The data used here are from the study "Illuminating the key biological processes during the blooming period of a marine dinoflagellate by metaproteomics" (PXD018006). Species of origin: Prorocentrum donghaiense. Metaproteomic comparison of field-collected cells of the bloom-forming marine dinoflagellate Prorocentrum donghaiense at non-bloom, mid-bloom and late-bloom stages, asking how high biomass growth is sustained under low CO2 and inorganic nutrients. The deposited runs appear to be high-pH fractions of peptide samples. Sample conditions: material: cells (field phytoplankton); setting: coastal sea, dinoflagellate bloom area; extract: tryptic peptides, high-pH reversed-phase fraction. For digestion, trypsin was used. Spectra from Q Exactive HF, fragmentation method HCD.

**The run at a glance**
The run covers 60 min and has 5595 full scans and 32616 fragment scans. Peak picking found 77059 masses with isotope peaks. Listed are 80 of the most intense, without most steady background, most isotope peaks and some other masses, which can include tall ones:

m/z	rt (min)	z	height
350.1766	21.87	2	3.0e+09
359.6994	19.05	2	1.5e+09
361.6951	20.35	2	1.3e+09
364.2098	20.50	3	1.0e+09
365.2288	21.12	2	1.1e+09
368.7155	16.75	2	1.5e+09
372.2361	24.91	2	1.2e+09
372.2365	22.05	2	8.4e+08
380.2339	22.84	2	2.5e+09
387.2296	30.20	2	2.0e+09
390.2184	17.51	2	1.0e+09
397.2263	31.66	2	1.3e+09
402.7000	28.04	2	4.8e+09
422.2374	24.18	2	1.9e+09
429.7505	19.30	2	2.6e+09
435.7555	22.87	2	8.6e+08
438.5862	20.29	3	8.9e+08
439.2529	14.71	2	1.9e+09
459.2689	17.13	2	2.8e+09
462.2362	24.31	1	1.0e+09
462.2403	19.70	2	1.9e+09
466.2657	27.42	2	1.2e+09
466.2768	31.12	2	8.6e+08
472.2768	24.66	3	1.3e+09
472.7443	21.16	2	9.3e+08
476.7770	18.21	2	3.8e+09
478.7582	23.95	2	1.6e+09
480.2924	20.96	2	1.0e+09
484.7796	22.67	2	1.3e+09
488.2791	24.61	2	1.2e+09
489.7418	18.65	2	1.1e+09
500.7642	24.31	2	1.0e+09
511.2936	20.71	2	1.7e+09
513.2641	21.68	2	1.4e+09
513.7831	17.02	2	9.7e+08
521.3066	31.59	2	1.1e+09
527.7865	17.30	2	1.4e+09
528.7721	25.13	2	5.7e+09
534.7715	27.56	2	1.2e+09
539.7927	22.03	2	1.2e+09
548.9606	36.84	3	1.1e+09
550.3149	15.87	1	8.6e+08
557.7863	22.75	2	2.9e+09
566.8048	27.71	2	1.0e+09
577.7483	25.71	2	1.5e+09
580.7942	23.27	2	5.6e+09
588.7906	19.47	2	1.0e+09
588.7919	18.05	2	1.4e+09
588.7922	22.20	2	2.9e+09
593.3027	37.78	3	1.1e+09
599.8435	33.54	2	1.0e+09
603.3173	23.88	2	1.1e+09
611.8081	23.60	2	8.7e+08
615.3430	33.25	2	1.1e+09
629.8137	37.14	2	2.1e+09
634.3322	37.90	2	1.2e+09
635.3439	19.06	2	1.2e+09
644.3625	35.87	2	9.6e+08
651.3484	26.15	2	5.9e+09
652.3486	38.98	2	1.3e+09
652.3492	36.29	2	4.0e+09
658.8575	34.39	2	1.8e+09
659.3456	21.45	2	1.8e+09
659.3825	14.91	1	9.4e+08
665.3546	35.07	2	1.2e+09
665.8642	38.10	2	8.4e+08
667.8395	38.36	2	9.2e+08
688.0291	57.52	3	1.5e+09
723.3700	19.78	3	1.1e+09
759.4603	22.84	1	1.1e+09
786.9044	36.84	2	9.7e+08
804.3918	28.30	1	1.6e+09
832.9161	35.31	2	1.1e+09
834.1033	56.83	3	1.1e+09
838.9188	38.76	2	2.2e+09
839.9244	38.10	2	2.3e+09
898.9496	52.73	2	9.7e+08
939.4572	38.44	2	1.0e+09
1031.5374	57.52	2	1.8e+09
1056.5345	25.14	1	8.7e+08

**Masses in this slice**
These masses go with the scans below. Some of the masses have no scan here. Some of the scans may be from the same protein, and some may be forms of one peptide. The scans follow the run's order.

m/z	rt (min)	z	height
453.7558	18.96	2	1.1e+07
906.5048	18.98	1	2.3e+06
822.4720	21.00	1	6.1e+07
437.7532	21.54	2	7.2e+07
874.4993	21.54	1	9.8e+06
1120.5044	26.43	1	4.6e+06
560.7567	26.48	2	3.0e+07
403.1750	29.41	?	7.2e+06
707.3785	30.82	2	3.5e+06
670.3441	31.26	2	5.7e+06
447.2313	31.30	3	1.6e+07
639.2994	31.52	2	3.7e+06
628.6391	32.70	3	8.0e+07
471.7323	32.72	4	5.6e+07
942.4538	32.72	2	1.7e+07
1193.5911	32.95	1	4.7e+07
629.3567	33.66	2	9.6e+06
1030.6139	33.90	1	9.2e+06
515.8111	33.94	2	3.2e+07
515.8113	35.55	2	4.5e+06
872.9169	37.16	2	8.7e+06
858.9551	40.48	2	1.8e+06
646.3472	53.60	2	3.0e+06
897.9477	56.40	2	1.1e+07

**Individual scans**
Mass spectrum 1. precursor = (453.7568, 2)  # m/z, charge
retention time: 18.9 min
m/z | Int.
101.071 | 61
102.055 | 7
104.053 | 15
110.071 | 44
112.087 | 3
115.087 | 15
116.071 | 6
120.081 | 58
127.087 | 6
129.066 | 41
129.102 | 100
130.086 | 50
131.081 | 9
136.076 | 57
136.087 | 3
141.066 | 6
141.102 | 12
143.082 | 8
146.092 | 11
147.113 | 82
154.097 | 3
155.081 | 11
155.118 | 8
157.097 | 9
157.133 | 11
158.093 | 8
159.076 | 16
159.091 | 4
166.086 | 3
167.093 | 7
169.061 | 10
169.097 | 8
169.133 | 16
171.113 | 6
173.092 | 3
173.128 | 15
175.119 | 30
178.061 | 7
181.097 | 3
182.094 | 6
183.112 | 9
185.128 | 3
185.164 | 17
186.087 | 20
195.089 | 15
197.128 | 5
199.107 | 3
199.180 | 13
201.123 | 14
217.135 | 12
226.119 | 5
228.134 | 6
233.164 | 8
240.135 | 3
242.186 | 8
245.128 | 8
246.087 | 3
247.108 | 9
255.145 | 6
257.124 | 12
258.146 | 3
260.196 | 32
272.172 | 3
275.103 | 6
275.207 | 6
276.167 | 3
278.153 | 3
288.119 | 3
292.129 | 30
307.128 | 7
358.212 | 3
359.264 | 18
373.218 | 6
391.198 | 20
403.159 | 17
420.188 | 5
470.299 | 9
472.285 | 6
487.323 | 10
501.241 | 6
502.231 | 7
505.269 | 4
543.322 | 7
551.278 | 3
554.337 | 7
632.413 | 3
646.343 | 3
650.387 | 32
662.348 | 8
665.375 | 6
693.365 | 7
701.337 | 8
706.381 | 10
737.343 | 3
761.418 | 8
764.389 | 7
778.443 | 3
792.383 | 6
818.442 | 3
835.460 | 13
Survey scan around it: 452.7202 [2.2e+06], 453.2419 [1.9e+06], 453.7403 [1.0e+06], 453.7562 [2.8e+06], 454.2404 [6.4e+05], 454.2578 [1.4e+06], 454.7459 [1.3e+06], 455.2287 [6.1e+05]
Peaks accounted for: 147.113 is y1 +K; 260.196 is y2 +I; 359.264 is y3 +V; 487.323 is y4 +Q; 650.387 is y5 +Y; 778.443 is y6 +Q; 835.460 is y7 +G; 129.066 is b2 +AG; 257.124 is b3 +Q; 420.188 is b4 +Y; 129.102 is y1-18; 130.086 is y1-17; 242.186 is y2-18; 470.299 is y4-17; 761.418 is y6-17; 818.442 is y7-17; 403.159 is b4-17; 101.071 is a2; 391.198 is YQV internal; 136.076 is immonium Y
Candidate peptides: {"AGQYQVIK": "near certain, 99%"}
From: SURF1-like protein (PCOR1329_LOCUS49458, A0ABN9UMX0, Prorocentrum cordatum)

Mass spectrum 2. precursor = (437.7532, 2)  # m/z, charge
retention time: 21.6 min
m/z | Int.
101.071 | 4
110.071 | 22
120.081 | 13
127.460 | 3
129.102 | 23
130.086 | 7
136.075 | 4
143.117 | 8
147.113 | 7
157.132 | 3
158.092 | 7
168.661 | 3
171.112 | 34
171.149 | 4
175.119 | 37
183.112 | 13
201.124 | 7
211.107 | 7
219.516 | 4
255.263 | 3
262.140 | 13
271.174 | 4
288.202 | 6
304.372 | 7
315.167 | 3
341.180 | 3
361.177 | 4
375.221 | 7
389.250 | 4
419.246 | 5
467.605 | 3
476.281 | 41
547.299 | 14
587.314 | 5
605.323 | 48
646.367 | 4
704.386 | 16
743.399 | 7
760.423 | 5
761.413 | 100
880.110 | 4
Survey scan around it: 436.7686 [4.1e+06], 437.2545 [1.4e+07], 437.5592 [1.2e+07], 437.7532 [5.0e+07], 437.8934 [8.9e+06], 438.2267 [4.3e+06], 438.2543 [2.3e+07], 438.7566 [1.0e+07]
Peaks accounted for: 175.119 is y1 +R; 288.202 is y2 +L; 389.250 is y3 +T; 476.281 is y4 +S; 605.323 is y5 +E; 704.386 is y6 +V; 761.413 is y7 +G; 171.112 is b2 +IG; 158.092 is y1-17; 271.174 is y2-17; 743.399 is y7-18; 143.117 is a2
Candidate peptides: {"IGVESTLR": "near certain, 99%"}
From: DNA helicase (PCOR1329_LOCUS39538, A0ABN9TIZ6, Prorocentrum cordatum)

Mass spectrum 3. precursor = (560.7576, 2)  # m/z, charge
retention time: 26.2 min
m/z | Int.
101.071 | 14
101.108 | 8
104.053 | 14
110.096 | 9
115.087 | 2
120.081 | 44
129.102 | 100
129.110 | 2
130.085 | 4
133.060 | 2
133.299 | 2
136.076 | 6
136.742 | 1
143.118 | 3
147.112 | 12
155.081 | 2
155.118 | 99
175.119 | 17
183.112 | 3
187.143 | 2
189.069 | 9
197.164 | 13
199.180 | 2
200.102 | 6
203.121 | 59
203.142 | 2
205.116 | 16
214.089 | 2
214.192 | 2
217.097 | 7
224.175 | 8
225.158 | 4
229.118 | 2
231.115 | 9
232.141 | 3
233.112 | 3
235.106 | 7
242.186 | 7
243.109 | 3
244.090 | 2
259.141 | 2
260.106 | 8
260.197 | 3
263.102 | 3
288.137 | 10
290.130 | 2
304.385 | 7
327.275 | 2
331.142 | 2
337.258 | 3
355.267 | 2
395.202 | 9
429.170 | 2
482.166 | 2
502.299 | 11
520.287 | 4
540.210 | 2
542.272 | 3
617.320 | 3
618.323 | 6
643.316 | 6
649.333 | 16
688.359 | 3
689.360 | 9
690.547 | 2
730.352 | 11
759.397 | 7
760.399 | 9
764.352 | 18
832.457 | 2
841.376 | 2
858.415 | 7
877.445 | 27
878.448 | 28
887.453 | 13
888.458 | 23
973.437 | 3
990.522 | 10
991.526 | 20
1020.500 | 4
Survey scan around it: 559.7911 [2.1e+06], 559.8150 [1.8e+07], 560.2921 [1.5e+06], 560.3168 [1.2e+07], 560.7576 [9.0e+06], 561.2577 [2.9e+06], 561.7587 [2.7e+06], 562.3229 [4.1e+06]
Peaks accounted for: 175.119 is y1 +R; 232.141 is y2 +G; 395.202 is y3 +Y; 542.272 is y4 +F; 643.316 is y5 +T; 730.352 is y6 +S; 858.415 is y7 +Q; 973.437 is y8 +D; 263.102 is b2 +FD; 841.376 is y7-17; 235.106 is a2; 101.071 is immonium Q; 120.081 is immonium F; 136.076 is immonium Y
Candidate peptides: {"FDQSTFYGR": "very likely, 90%"}
From: Sidoreflexin (PCOR1329_LOCUS58042, A0ABN9VII3, Prorocentrum cordatum)

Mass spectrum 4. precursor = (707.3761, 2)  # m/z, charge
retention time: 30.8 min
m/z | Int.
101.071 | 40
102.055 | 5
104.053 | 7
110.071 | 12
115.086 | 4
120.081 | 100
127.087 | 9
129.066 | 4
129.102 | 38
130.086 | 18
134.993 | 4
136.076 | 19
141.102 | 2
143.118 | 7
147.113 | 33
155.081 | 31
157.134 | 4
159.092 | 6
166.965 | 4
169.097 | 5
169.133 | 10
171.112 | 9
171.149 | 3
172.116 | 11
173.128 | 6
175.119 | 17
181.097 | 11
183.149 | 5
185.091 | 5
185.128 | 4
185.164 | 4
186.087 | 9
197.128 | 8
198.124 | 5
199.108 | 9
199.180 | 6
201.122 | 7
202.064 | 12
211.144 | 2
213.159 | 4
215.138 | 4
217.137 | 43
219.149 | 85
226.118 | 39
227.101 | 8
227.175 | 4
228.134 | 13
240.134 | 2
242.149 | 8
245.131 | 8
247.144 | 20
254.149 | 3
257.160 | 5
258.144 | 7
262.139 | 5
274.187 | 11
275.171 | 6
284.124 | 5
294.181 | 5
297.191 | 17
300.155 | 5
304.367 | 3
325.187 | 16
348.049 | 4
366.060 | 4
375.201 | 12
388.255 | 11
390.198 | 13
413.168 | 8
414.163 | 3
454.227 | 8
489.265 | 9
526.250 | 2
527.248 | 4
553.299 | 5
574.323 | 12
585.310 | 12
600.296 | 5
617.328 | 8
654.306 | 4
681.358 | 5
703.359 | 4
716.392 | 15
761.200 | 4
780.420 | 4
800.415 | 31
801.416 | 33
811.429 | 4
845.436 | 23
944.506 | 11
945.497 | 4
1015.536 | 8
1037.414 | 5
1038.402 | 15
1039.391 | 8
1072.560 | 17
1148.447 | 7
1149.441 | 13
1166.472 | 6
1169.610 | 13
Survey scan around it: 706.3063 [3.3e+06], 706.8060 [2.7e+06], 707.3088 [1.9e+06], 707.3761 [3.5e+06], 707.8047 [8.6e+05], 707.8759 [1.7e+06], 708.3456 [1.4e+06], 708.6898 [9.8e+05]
Peaks accounted for: 147.113 is y1 +K; 262.139 is y2 +D; 390.198 is y4 +GA; 489.265 is y5 +V; 617.328 is y6 +Q; 716.392 is y7 +V; 845.436 is y8 +E; 944.506 is y9 +V; 1015.536 is y10 +A; 1072.560 is y11 +G; 1169.610 is y12 +P; 585.310 is y12^2; 245.131 is b2 +ML; 129.102 is y1-18; 130.086 is y1-17; 600.296 is y6-17; 217.137 is a2; 226.118 is PGA internal; 228.134 is GAV internal; 300.155 is AVE internal; 325.187 is PGAV internal; 454.227 is PGAVE internal; 553.299 is PGAVEV internal; 101.071 is immonium Q; 102.055 is immonium E; 104.053 is immonium M
Candidate peptides: {"MLPGAVEVQVGADK": "near certain, 99%"}
From: Phospholipid/glycerol acyltransferase domain-containing protein (PCOR1329_LOCUS8682, A0ABN9Q7S5, Prorocentrum cordatum)

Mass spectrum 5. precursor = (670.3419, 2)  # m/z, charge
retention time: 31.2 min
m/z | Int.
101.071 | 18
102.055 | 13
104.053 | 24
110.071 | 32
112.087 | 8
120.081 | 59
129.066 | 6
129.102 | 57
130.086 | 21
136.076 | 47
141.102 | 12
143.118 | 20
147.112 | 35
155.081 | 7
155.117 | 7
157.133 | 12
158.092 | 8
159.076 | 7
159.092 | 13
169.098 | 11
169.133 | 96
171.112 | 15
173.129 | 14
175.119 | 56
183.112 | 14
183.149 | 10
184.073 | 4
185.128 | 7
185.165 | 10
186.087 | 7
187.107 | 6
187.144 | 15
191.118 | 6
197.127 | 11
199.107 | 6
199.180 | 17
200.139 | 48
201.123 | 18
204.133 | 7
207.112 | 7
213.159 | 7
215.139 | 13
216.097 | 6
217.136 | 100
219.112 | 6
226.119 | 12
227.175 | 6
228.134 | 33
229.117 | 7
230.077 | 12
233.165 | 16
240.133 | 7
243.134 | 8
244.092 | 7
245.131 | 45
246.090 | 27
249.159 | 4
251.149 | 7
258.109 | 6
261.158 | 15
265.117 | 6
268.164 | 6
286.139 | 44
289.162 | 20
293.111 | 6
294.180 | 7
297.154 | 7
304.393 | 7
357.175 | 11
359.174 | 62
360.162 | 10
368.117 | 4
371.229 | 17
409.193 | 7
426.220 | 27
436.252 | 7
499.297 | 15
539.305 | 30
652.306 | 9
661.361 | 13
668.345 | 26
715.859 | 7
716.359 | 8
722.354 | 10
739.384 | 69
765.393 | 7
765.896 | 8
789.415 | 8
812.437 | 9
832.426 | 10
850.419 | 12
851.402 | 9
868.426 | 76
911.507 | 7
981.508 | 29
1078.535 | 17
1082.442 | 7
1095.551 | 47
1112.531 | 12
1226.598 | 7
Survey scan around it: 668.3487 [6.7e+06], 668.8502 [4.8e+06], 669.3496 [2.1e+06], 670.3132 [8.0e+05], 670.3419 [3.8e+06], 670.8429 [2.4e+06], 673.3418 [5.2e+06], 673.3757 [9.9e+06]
Peaks accounted for: 175.119 is y1 +R; 289.162 is y2 +N; 426.220 is y3 +H; 539.305 is y4 +L; 668.345 is y5 +E; 739.384 is y6 +A; 868.426 is y7 +E; 981.508 is y8 +L; 1095.551 is y9 +N; 1226.598 is y10 +M; 245.131 is b2 +LM; 359.174 is b3 +N; 158.092 is y1-17; 409.193 is y3-17; 722.354 is y6-17; 850.419 is y7-18; 851.402 is y7-17; 1078.535 is y9-17; 217.136 is a2; 357.175 is NLE internal; 102.055 is immonium E; 104.053 is immonium M; 110.071 is immonium H; 112.087 is immonium R-17
Candidate peptides: {"LMNLEAELHNR": "near certain, 99%"}
From: Clp R domain-containing protein (PCOR1329_LOCUS69679, A0ABN9WQP3, Prorocentrum cordatum)

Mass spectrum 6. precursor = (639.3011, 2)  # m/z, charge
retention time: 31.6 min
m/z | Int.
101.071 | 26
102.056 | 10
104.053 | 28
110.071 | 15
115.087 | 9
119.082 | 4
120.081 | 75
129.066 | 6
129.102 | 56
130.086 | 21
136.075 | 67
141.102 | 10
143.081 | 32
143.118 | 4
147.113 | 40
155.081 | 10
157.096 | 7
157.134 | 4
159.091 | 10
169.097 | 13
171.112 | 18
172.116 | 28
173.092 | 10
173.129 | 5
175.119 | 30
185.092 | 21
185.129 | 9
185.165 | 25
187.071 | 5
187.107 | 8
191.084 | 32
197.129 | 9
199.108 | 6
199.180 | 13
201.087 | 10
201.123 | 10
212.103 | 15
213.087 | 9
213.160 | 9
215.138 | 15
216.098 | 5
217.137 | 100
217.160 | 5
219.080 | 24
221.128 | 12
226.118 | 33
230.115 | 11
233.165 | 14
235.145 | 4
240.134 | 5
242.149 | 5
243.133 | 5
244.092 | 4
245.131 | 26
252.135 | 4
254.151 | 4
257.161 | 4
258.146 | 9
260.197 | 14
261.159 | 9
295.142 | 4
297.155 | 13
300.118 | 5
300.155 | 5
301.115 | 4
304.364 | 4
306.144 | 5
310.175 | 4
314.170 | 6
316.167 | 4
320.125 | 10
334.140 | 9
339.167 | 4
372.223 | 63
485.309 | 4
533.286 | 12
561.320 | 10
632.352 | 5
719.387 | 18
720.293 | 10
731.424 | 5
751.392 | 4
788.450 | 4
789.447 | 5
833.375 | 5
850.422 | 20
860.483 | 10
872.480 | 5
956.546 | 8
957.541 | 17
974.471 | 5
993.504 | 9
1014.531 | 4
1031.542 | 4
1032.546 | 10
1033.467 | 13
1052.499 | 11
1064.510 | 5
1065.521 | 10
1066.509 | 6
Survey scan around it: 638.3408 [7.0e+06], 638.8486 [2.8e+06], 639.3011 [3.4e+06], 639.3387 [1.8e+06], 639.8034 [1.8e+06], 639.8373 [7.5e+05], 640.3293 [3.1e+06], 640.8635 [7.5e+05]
Peaks accounted for: 175.119 is y1 +R; 533.286 is y5; 632.352 is y6 +V; 719.387 is y7 +S; 850.422 is y8 +M; 1065.521 is y10 +SQ; 213.087 is b2 +DP; 300.118 is b3 +S; 185.092 is a2; 101.071 is immonium Q; 104.053 is immonium M
Candidate peptides: {"DPSQMSVGGMIR": "very likely, 90%"}
From: IC97/Casc1 N-terminal domain-containing protein (PCOR1329_LOCUS40120, A0ABN9TL13, Prorocentrum cordatum)

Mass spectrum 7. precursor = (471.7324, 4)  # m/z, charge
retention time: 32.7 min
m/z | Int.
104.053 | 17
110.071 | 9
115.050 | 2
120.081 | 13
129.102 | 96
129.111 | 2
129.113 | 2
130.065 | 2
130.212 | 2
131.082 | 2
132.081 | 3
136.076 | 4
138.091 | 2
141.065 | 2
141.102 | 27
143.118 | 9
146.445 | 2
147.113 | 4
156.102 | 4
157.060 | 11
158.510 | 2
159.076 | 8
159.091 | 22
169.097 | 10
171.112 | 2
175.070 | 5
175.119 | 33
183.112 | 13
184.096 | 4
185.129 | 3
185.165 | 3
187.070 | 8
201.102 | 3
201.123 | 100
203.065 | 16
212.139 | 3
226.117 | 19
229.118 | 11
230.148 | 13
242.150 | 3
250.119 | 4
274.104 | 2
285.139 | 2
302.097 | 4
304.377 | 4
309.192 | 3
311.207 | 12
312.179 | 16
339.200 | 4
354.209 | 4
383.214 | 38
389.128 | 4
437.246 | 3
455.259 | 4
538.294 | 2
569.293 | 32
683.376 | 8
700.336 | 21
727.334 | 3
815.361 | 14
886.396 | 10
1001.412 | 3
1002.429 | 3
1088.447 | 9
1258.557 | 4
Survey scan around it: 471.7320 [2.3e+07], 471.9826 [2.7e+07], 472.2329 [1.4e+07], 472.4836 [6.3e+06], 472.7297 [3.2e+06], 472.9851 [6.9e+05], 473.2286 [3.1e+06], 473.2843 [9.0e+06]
Peaks accounted for: 175.119 is y1 +R; 312.179 is y2 +H; 383.214 is y3 +A; 569.293 is y4 +W; 700.336 is y5 +M; 815.361 is y6 +D; 886.396 is y7 +A; 1001.412 is y8 +D; 1088.447 is y9 +S; 1258.557 is y11 +GL; 229.118 is b2 +DL; 683.376 is b7; 538.294 is b5-17; 201.123 is a2; 141.102 is PA-28 internal; 143.118 is GL-28 internal; 159.076 is DA-28 internal; 169.097 is PA internal; 171.112 is GL internal; 175.070 is SD-28 internal; 187.070 is DA internal; 203.065 is SD internal; 212.139 is TK-18 internal; 226.117 is PAG internal; 230.148 is TK internal; 242.150 is AGL internal; 274.104 is SDA internal; 302.097 is DAD internal; 339.200 is PAGL internal; 389.128 is SDAD internal; 104.053 is immonium M; 110.071 is immonium H; 129.113 is immonium R; 159.091 is immonium W
Candidate peptides: {"DLTKPAGLSDADMWAHR": "near certain, 99%"}
From: Sidoreflexin (PCOR1329_LOCUS58042, A0ABN9VII3, Prorocentrum cordatum)

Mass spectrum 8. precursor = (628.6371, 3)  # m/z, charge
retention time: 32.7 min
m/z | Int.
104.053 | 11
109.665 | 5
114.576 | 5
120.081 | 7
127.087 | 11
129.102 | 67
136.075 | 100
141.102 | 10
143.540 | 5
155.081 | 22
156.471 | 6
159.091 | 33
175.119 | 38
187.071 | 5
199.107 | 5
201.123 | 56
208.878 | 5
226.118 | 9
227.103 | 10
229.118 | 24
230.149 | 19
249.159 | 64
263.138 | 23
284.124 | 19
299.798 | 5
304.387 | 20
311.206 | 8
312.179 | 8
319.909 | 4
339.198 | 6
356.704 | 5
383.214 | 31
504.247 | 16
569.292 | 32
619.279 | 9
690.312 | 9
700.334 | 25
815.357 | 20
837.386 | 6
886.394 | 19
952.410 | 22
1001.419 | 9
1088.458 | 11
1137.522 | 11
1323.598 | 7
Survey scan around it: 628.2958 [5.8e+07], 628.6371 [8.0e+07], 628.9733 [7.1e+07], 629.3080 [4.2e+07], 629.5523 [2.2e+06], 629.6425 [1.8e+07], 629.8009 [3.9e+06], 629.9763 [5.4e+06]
The same neutral mass as scan 7, at another charge and at about the same time. Recurring here: that scan's y2, y3, y4, y5, y6, y7, y8 and y9.
Peaks accounted for: 175.119 is y1 +R; 312.179 is y2 +H; 383.214 is y3 +A; 569.292 is y4 +W; 700.334 is y5 +M; 815.357 is y6 +D; 886.394 is y7 +A; 1001.419 is y8 +D; 1088.458 is y9 +S; 229.118 is b2 +DL; 201.123 is a2; 226.118 is PAG internal; 104.053 is immonium M; 159.091 is immonium W
Candidate peptides: {"DLTKPAGLSDADMWAHR": "very likely, 90%"}
From: Sidoreflexin (PCOR1329_LOCUS58042, A0ABN9VII3, Prorocentrum cordatum)
Likely interfering peptide: LYGPEWGKDFADNQSR, 3+, precursor 628.30. Ions: 619.279 is y5; 690.312 is y6; 837.386 is y7; 952.410 is y8; 1137.522 is y10; 1323.598 is y11

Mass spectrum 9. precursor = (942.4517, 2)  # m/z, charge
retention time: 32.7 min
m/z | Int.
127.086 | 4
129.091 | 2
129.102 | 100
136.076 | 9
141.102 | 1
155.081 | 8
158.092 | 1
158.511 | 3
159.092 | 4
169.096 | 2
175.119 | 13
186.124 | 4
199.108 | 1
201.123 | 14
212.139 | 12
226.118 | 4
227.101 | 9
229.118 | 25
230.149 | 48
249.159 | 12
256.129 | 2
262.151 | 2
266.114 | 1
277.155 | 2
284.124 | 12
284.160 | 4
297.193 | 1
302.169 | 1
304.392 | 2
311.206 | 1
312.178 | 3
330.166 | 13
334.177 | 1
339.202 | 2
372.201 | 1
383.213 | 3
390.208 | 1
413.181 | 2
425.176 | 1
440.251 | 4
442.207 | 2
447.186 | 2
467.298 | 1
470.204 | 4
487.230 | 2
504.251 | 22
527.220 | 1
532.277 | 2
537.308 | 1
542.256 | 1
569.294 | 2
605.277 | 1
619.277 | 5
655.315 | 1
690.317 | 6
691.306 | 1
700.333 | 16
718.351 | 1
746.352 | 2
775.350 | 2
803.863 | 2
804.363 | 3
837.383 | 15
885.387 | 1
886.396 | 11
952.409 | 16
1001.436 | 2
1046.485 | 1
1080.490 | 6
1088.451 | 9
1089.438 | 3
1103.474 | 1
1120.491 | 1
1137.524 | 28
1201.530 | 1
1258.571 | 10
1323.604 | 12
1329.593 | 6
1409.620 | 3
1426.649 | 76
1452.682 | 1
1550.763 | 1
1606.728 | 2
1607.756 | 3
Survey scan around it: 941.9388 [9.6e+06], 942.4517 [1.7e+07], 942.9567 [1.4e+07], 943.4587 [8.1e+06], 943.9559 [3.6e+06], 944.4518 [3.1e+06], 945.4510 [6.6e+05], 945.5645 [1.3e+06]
Same neutral mass as scan 8, in a different charge state and at about the same time. Shared peaks include that scan's y1, y2, y3, y4, y5, y7, y8 and y9.
Peaks accounted for: 175.119 is y1 +R; 312.178 is y2 +H; 383.213 is y3 +A; 569.294 is y4 +W; 700.333 is y5 +M; 886.396 is y7 +AD; 1001.436 is y8 +D; 1088.451 is y9 +S; 1201.530 is y10 +L; 1258.571 is y11 +G; 1329.593 is y12 +A; 1426.649 is y13 +P; 229.118 is b2 +DL; 330.166 is b3 +T; 158.092 is y1-17; 1409.620 is y13-17; 440.251 is b4-18; 537.308 is b5-18; 201.123 is a2; 302.169 is a3; 226.118 is PAG internal; 297.193 is KPA internal; 339.202 is PAGL internal; 159.092 is immonium W
Candidate peptides: {"DLTKPAGLSDADMWAHR": "very likely, 90%"}
From: Sidoreflexin (PCOR1329_LOCUS58042, A0ABN9VII3, Prorocentrum cordatum)
Likely interfering peptide: LYGPEWGKDFADNQSR, 2+, precursor 941.94. Ions: 262.151 is y2; 277.155 is b2; 334.177 is b3; 390.208 is y3; 504.251 is y4; 619.277 is y5; 690.317 is y6; 746.352 is b6; 837.383 is y7; 952.409 is y8; 1046.485 is b9; 1137.524 is y10; 1323.604 is y11; 1606.728 is y14

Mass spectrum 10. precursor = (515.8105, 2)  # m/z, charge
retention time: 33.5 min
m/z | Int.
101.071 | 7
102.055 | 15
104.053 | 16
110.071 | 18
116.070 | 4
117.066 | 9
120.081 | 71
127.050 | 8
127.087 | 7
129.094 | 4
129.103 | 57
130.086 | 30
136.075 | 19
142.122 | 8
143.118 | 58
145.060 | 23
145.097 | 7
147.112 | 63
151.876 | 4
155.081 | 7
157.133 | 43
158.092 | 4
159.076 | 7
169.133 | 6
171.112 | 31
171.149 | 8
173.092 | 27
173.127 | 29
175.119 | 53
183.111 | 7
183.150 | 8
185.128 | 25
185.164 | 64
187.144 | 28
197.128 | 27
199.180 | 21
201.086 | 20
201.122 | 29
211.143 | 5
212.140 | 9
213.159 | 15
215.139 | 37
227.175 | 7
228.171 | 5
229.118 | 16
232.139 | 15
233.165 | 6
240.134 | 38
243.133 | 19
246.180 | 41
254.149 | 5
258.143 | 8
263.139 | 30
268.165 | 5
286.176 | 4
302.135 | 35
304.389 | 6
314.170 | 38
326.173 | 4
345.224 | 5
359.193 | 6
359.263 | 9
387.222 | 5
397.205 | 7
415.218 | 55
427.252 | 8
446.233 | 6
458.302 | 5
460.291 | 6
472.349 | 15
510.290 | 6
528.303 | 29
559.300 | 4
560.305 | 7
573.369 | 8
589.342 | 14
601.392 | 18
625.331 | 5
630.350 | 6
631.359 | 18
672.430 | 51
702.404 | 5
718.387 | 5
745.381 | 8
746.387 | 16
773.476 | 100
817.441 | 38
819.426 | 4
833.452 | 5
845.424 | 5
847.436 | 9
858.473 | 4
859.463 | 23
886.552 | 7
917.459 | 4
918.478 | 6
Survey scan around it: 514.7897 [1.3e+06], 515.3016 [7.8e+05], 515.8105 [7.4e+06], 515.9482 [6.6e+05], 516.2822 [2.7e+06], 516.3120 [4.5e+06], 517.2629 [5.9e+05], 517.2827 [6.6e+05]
Peaks accounted for: 147.112 is y1 +K; 246.180 is y2 +V; 359.263 is y3 +I; 472.349 is y4 +L; 601.392 is y5 +E; 672.430 is y6 +A; 773.476 is y7 +T; 886.552 is y8 +I; 145.060 is b2 +GS; 258.143 is b3 +I; 359.193 is b4 +T; 129.103 is y1-18; 130.086 is y1-17; 228.171 is y2-18; 127.050 is b2-18; 240.134 is b3-18; 117.066 is a2; 268.165 is ITA-18 internal; 286.176 is ITA internal; 302.135 is TAE internal; 314.170 is AEL internal; 415.218 is ITAE internal; 427.252 is AELI internal; 102.055 is immonium E
Candidate peptides: {"GSITAELIVK": "near certain, 99%"}
From: Uncharacterized protein (PCOR1329_LOCUS19876, A0ABN9RDY6, Prorocentrum cordatum)

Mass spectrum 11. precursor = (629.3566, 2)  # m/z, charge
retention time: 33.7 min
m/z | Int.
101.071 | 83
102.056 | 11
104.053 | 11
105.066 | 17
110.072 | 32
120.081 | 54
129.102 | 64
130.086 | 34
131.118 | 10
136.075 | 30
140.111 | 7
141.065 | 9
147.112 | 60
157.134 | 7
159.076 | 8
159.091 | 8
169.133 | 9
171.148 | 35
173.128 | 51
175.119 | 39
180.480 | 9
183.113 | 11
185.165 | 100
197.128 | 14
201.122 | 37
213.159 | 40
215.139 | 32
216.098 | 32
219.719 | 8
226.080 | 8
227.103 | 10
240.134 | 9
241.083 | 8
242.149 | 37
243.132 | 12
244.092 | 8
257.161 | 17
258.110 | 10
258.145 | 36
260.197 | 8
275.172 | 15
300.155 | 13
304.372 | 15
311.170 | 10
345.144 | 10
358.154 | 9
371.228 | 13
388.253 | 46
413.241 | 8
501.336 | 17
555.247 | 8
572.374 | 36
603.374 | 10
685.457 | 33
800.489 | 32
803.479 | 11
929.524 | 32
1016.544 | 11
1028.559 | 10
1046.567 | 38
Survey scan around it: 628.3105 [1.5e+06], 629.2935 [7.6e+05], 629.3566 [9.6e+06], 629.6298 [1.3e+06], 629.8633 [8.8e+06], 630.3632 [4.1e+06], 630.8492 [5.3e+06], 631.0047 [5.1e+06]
Peaks accounted for: 147.112 is y1 +K; 275.172 is y2 +Q; 388.253 is y3 +L; 501.336 is y4 +L; 572.374 is y5 +A; 685.457 is y6 +L; 800.489 is y7 +D; 929.524 is y8 +E; 201.122 is b2 +LS; 129.102 is y1-18; 130.086 is y1-17; 257.161 is y2-18; 258.145 is y2-17; 371.228 is y3-17; 183.113 is b2-18; 311.170 is b3-18; 173.128 is a2; 300.155 is DLA internal; 413.241 is DLAL internal; 101.071 is immonium Q; 102.056 is immonium E
Candidate peptides: {"LSQEDLALLQK": "near certain, 99%"}
From: NADP-dependent oxidoreductase domain-containing protein (PCOR1329_LOCUS82047, A0ABN9Y310, Prorocentrum cordatum)

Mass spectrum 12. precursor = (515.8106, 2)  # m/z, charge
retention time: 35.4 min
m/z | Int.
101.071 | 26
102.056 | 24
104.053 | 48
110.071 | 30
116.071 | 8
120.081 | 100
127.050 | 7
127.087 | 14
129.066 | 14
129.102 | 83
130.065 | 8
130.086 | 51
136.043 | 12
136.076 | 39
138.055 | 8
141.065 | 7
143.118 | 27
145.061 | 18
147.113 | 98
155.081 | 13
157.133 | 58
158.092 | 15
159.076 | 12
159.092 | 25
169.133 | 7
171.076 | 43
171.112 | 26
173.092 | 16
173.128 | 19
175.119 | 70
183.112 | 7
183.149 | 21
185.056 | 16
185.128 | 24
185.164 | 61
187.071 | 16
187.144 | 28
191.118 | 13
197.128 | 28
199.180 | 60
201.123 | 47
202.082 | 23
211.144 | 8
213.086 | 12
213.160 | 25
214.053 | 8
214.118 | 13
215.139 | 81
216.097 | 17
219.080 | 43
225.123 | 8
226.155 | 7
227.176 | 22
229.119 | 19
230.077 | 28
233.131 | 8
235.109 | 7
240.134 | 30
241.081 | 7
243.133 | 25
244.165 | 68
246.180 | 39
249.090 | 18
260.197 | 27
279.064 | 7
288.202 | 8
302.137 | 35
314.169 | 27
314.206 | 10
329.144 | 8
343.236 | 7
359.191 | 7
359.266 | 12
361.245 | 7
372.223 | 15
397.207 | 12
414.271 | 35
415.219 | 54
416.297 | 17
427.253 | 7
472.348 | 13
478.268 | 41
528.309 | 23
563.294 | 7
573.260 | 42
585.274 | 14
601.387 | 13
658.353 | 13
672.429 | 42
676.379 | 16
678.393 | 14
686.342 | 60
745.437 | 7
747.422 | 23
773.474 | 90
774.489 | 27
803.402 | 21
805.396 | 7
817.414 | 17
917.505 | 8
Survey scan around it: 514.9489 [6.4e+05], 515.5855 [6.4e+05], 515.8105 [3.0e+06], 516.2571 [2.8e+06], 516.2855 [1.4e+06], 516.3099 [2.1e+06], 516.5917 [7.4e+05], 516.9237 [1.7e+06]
Same precursor as scan 10, but 2 min later. The peaks in common include scan 10's b4, y1, y2, y3, y4, y5, y6 and y7.
Peaks accounted for: 147.113 is y1 +K; 246.180 is y2 +V; 359.266 is y3 +I; 472.348 is y4 +L; 601.387 is y5 +E; 672.429 is y6 +A; 773.474 is y7 +T; 145.061 is b2 +GS; 359.191 is b4 +IT; 129.102 is y1-18; 130.086 is y1-17; 127.050 is b2-18; 240.134 is b3-18; 102.056 is immonium E
Candidate peptides: {"GSITAELIVK": "near certain, 99%"}
From: Uncharacterized protein (PCOR1329_LOCUS19876, A0ABN9RDY6, Prorocentrum cordatum)

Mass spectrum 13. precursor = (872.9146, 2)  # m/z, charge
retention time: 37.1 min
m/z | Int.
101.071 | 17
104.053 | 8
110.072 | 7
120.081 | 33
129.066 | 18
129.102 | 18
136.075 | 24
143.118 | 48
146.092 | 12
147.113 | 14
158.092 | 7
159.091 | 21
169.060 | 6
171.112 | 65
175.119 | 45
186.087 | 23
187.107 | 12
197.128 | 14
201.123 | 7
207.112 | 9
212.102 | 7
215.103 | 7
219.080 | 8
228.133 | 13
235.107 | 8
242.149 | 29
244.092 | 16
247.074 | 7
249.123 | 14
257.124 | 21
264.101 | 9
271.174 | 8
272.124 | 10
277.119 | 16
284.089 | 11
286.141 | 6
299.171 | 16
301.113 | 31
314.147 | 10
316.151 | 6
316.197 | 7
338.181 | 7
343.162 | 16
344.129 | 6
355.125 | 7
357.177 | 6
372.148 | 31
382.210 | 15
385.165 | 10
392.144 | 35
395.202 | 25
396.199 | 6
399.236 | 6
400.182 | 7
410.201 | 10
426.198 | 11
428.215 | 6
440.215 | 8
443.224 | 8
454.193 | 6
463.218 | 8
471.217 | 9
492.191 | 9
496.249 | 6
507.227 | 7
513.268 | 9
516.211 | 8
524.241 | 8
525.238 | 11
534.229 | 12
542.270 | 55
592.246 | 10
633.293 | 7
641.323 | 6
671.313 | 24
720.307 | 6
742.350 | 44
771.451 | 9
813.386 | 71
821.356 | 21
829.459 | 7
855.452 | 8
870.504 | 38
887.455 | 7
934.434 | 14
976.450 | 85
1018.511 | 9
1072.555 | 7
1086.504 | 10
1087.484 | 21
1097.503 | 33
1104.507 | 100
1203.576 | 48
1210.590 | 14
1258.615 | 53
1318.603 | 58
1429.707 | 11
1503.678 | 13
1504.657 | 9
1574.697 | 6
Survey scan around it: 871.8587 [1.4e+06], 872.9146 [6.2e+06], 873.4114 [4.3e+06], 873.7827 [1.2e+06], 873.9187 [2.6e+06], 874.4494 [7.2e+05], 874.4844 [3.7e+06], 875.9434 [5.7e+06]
Peaks accounted for: 175.119 is y1 +R; 338.181 is y2 +Y; 395.202 is y3 +G; 542.270 is y4 +F; 671.313 is y5 +E; 742.350 is y6 +A; 813.386 is y7 +A; 976.450 is y8 +Y; 1104.507 is y9 +Q; 1318.603 is y11 +DV; 1503.678 is y13 +GQ; 171.112 is b2 +GL; 242.149 is b3 +A; 299.171 is b4 +G; 641.323 is b7 +QDV; 158.092 is y1-17; 1086.504 is y9-18; 1087.484 is y9-17; 410.201 is b5-17; 524.241 is b6-18; 143.118 is a2; 271.174 is a4; 129.066 is AG internal; 186.087 is GQ internal; 187.107 is DV-28 internal; 207.112 is YA-28 internal; 215.103 is DV internal; 228.133 is VQ internal; 235.107 is YA internal; 244.092 is QD internal; 249.123 is EF-28 internal; 257.124 is AGQ internal; 272.124 is AAE internal; 277.119 is EF internal; 301.113 is GQD internal; 343.162 is QDV internal; 372.148 is AGQD internal; 400.182 is GQDV internal; 471.217 is QDVQ internal; 101.071 is immonium Q; 120.081 is immonium F; 136.075 is immonium Y
Candidate peptides: {"GLAGQDVQYAAEFGYR": "near certain, 99%"}
From: Homoserine dehydrogenase (PCOR1329_LOCUS56700, A0ABN9VC85, Prorocentrum cordatum)

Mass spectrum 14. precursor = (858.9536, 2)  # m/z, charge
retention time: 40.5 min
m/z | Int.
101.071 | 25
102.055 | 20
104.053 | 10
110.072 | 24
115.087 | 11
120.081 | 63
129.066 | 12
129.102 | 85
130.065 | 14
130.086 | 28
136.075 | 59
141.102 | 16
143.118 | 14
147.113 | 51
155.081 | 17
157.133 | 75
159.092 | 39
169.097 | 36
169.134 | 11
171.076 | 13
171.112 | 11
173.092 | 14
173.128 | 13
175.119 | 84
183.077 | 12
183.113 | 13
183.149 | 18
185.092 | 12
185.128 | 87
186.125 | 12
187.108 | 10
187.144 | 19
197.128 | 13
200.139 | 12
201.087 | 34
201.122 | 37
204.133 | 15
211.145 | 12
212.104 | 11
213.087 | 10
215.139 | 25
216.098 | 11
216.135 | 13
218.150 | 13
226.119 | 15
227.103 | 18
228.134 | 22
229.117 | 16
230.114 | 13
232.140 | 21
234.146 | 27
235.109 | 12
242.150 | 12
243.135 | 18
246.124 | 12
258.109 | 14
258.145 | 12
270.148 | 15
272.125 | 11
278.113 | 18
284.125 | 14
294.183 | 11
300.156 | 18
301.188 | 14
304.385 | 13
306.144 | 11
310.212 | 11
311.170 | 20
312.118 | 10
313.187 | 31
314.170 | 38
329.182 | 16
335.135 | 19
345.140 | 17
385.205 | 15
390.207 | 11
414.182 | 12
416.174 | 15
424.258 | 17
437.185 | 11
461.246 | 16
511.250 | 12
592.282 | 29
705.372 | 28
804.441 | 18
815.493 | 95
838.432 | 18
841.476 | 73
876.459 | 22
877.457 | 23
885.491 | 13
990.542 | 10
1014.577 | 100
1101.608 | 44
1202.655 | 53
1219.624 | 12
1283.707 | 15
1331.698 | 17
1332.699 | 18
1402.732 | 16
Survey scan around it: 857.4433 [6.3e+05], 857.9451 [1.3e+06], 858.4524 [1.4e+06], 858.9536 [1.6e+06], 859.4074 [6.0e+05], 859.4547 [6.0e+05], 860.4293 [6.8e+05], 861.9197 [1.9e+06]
Peaks accounted for: 175.119 is y1 +R; 390.207 is y3 +TN; 461.246 is y4 +A; 592.282 is y5 +M; 705.372 is y6 +I; 804.441 is y7 +V; 1014.577 is y9 +PI; 1101.608 is y10 +S; 1202.655 is y11 +T; 1331.698 is y12 +E; 1402.732 is y13 +A; 185.128 is b2 +AL; 314.170 is b3 +E; 385.205 is b4 +A; 157.133 is a2; 310.212 is PIV internal; 102.055 is immonium E; 104.053 is immonium M; 1332.699 is y12 isotope
Candidate peptides: {"ALEAETSPIVIMATNR isolated at M+1": "near certain, 99%"}
From: DNA helicase (PCOR1329_LOCUS39538, A0ABN9TIZ6, Prorocentrum cordatum)

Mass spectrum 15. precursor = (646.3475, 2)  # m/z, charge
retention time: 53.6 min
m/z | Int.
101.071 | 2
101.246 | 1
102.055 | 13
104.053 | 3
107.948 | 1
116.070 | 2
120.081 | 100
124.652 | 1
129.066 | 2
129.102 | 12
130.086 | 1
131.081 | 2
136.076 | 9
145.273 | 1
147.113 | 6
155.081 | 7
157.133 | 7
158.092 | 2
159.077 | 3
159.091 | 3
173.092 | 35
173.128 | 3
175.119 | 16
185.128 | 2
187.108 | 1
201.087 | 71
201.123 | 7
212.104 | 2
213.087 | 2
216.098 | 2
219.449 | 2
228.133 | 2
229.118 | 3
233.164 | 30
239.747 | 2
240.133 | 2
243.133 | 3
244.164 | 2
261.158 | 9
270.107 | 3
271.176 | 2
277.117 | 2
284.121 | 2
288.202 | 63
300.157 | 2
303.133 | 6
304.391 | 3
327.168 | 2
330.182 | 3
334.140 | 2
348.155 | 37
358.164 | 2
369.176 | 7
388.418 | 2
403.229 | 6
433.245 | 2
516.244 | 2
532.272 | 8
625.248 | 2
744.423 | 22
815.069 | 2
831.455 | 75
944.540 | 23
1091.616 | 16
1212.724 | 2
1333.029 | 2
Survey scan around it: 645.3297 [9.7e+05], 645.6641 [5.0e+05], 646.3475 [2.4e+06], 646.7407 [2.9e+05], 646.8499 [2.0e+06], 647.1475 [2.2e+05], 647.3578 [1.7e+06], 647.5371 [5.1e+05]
Peaks accounted for: 175.119 is y1 +R; 288.202 is y2 +L; 403.229 is y3 +D; 532.272 is y4 +E; 744.423 is y6 +VL; 831.455 is y7 +S; 944.540 is y8 +I; 1091.616 is y9 +F; 201.087 is b2 +AE; 348.155 is b3 +F; 158.092 is y1-17; 271.176 is y2-17; 173.092 is a2; 173.128 is IS-28 internal; 187.108 is SV internal; 201.123 is IS internal; 229.118 is DL internal; 233.164 is FI-28 internal; 243.133 is LE internal; 261.158 is FI internal; 277.117 is EF internal; 102.055 is immonium E; 120.081 is immonium F
Candidate peptides: {"AEFISVLEDLR": "near certain, 99%"}
From: Uncharacterized protein (PCOR1329_LOCUS51252, A0ABN9USE2, Prorocentrum cordatum)

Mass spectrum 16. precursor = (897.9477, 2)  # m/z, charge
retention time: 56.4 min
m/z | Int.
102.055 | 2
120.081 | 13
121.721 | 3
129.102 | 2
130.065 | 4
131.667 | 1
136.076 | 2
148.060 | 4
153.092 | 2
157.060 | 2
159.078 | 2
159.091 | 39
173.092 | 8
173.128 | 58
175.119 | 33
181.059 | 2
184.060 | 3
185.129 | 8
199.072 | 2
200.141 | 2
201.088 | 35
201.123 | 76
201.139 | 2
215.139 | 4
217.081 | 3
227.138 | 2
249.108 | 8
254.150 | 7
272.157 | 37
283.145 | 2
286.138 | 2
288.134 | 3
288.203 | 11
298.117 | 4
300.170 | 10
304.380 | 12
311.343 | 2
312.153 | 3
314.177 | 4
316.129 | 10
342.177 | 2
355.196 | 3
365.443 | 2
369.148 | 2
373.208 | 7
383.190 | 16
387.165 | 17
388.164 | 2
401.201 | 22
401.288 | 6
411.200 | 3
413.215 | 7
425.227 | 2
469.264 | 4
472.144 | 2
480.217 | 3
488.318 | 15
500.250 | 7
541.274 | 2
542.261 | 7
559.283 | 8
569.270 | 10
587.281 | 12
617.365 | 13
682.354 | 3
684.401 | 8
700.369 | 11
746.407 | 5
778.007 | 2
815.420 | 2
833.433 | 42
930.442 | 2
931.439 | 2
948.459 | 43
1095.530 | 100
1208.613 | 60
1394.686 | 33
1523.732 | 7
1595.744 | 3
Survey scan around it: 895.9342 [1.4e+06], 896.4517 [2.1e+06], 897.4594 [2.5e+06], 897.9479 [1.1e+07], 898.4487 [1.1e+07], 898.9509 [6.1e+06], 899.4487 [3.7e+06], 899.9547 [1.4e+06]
Peaks accounted for: none
Candidate peptides: unidentified

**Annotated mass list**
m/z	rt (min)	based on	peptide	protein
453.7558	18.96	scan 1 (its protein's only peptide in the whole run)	AGQYQVIK	SURF1-like protein (A0ABN9UMX0) (rests on one peptide)
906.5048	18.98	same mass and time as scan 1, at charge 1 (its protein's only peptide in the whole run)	AGQYQVIK	SURF1-like protein (A0ABN9UMX0) (rests on one peptide)
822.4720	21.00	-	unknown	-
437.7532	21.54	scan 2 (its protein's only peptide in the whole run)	IGVESTLR	DNA helicase (A0ABN9TIZ6) (rests on one peptide)
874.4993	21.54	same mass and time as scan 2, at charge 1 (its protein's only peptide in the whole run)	IGVESTLR	DNA helicase (A0ABN9TIZ6) (rests on one peptide)
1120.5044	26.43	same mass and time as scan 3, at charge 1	FDQSTFYGR	Sidoreflexin (A0ABN9VII3)
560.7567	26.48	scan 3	FDQSTFYGR	Sidoreflexin (A0ABN9VII3)
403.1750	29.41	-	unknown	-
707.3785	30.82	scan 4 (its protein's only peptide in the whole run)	MLPGAVEVQVGADK	Phospholipid/glycerol acyltransferase domain-containing protein (A0ABN9Q7S5) (rests on one peptide)
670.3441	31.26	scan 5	LMNLEAELHNR	Clp R domain-containing protein (A0ABN9WQP3)
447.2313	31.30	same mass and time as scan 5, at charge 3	LMNLEAELHNR	Clp R domain-containing protein (A0ABN9WQP3)
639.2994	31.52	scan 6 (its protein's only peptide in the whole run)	DPSQMSVGGMIR	IC97/Casc1 N-terminal domain-containing protein (A0ABN9TL13) (rests on one peptide)
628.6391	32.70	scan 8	DLTKPAGLSDADMWAHR	Sidoreflexin (A0ABN9VII3)
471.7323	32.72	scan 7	DLTKPAGLSDADMWAHR	Sidoreflexin (A0ABN9VII3)
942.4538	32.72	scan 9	DLTKPAGLSDADMWAHR	Sidoreflexin (A0ABN9VII3)
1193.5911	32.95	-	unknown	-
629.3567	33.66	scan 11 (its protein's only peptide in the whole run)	LSQEDLALLQK	NADP-dependent oxidoreductase domain-containing protein (A0ABN9Y310) (rests on one peptide)
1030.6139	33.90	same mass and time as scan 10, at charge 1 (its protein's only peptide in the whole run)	GSITAELIVK	Uncharacterized protein (A0ABN9RDY6) (rests on one peptide)
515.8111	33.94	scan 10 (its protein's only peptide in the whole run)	GSITAELIVK	Uncharacterized protein (A0ABN9RDY6) (rests on one peptide)
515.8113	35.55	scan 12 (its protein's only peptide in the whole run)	GSITAELIVK	Uncharacterized protein (A0ABN9RDY6) (rests on one peptide)
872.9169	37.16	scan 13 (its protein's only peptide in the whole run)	GLAGQDVQYAAEFGYR	Homoserine dehydrogenase (A0ABN9VC85) (rests on one peptide)
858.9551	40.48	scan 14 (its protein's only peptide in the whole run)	ALEAETSPIVIMATNR isolated at M+1	DNA helicase (A0ABN9TIZ6) (rests on one peptide)
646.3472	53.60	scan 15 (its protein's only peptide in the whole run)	AEFISVLEDLR	Uncharacterized protein (A0ABN9USE2) (rests on one peptide)
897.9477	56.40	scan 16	unknown	-

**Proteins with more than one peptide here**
- Scans 2 and 14: 2 peptides of DNA helicase (PCOR1329_LOCUS39538, A0ABN9TIZ6, Prorocentrum cordatum). These scans cover residues 1759-1774 and 1837-1844 of its 1917 residues.
- Scans 3, 7, 8 and 9: 2 peptides of Sidoreflexin (PCOR1329_LOCUS58042, A0ABN9VII3, Prorocentrum cordatum). These scans cover residues 88-96 and 129-145 of its 394 residues.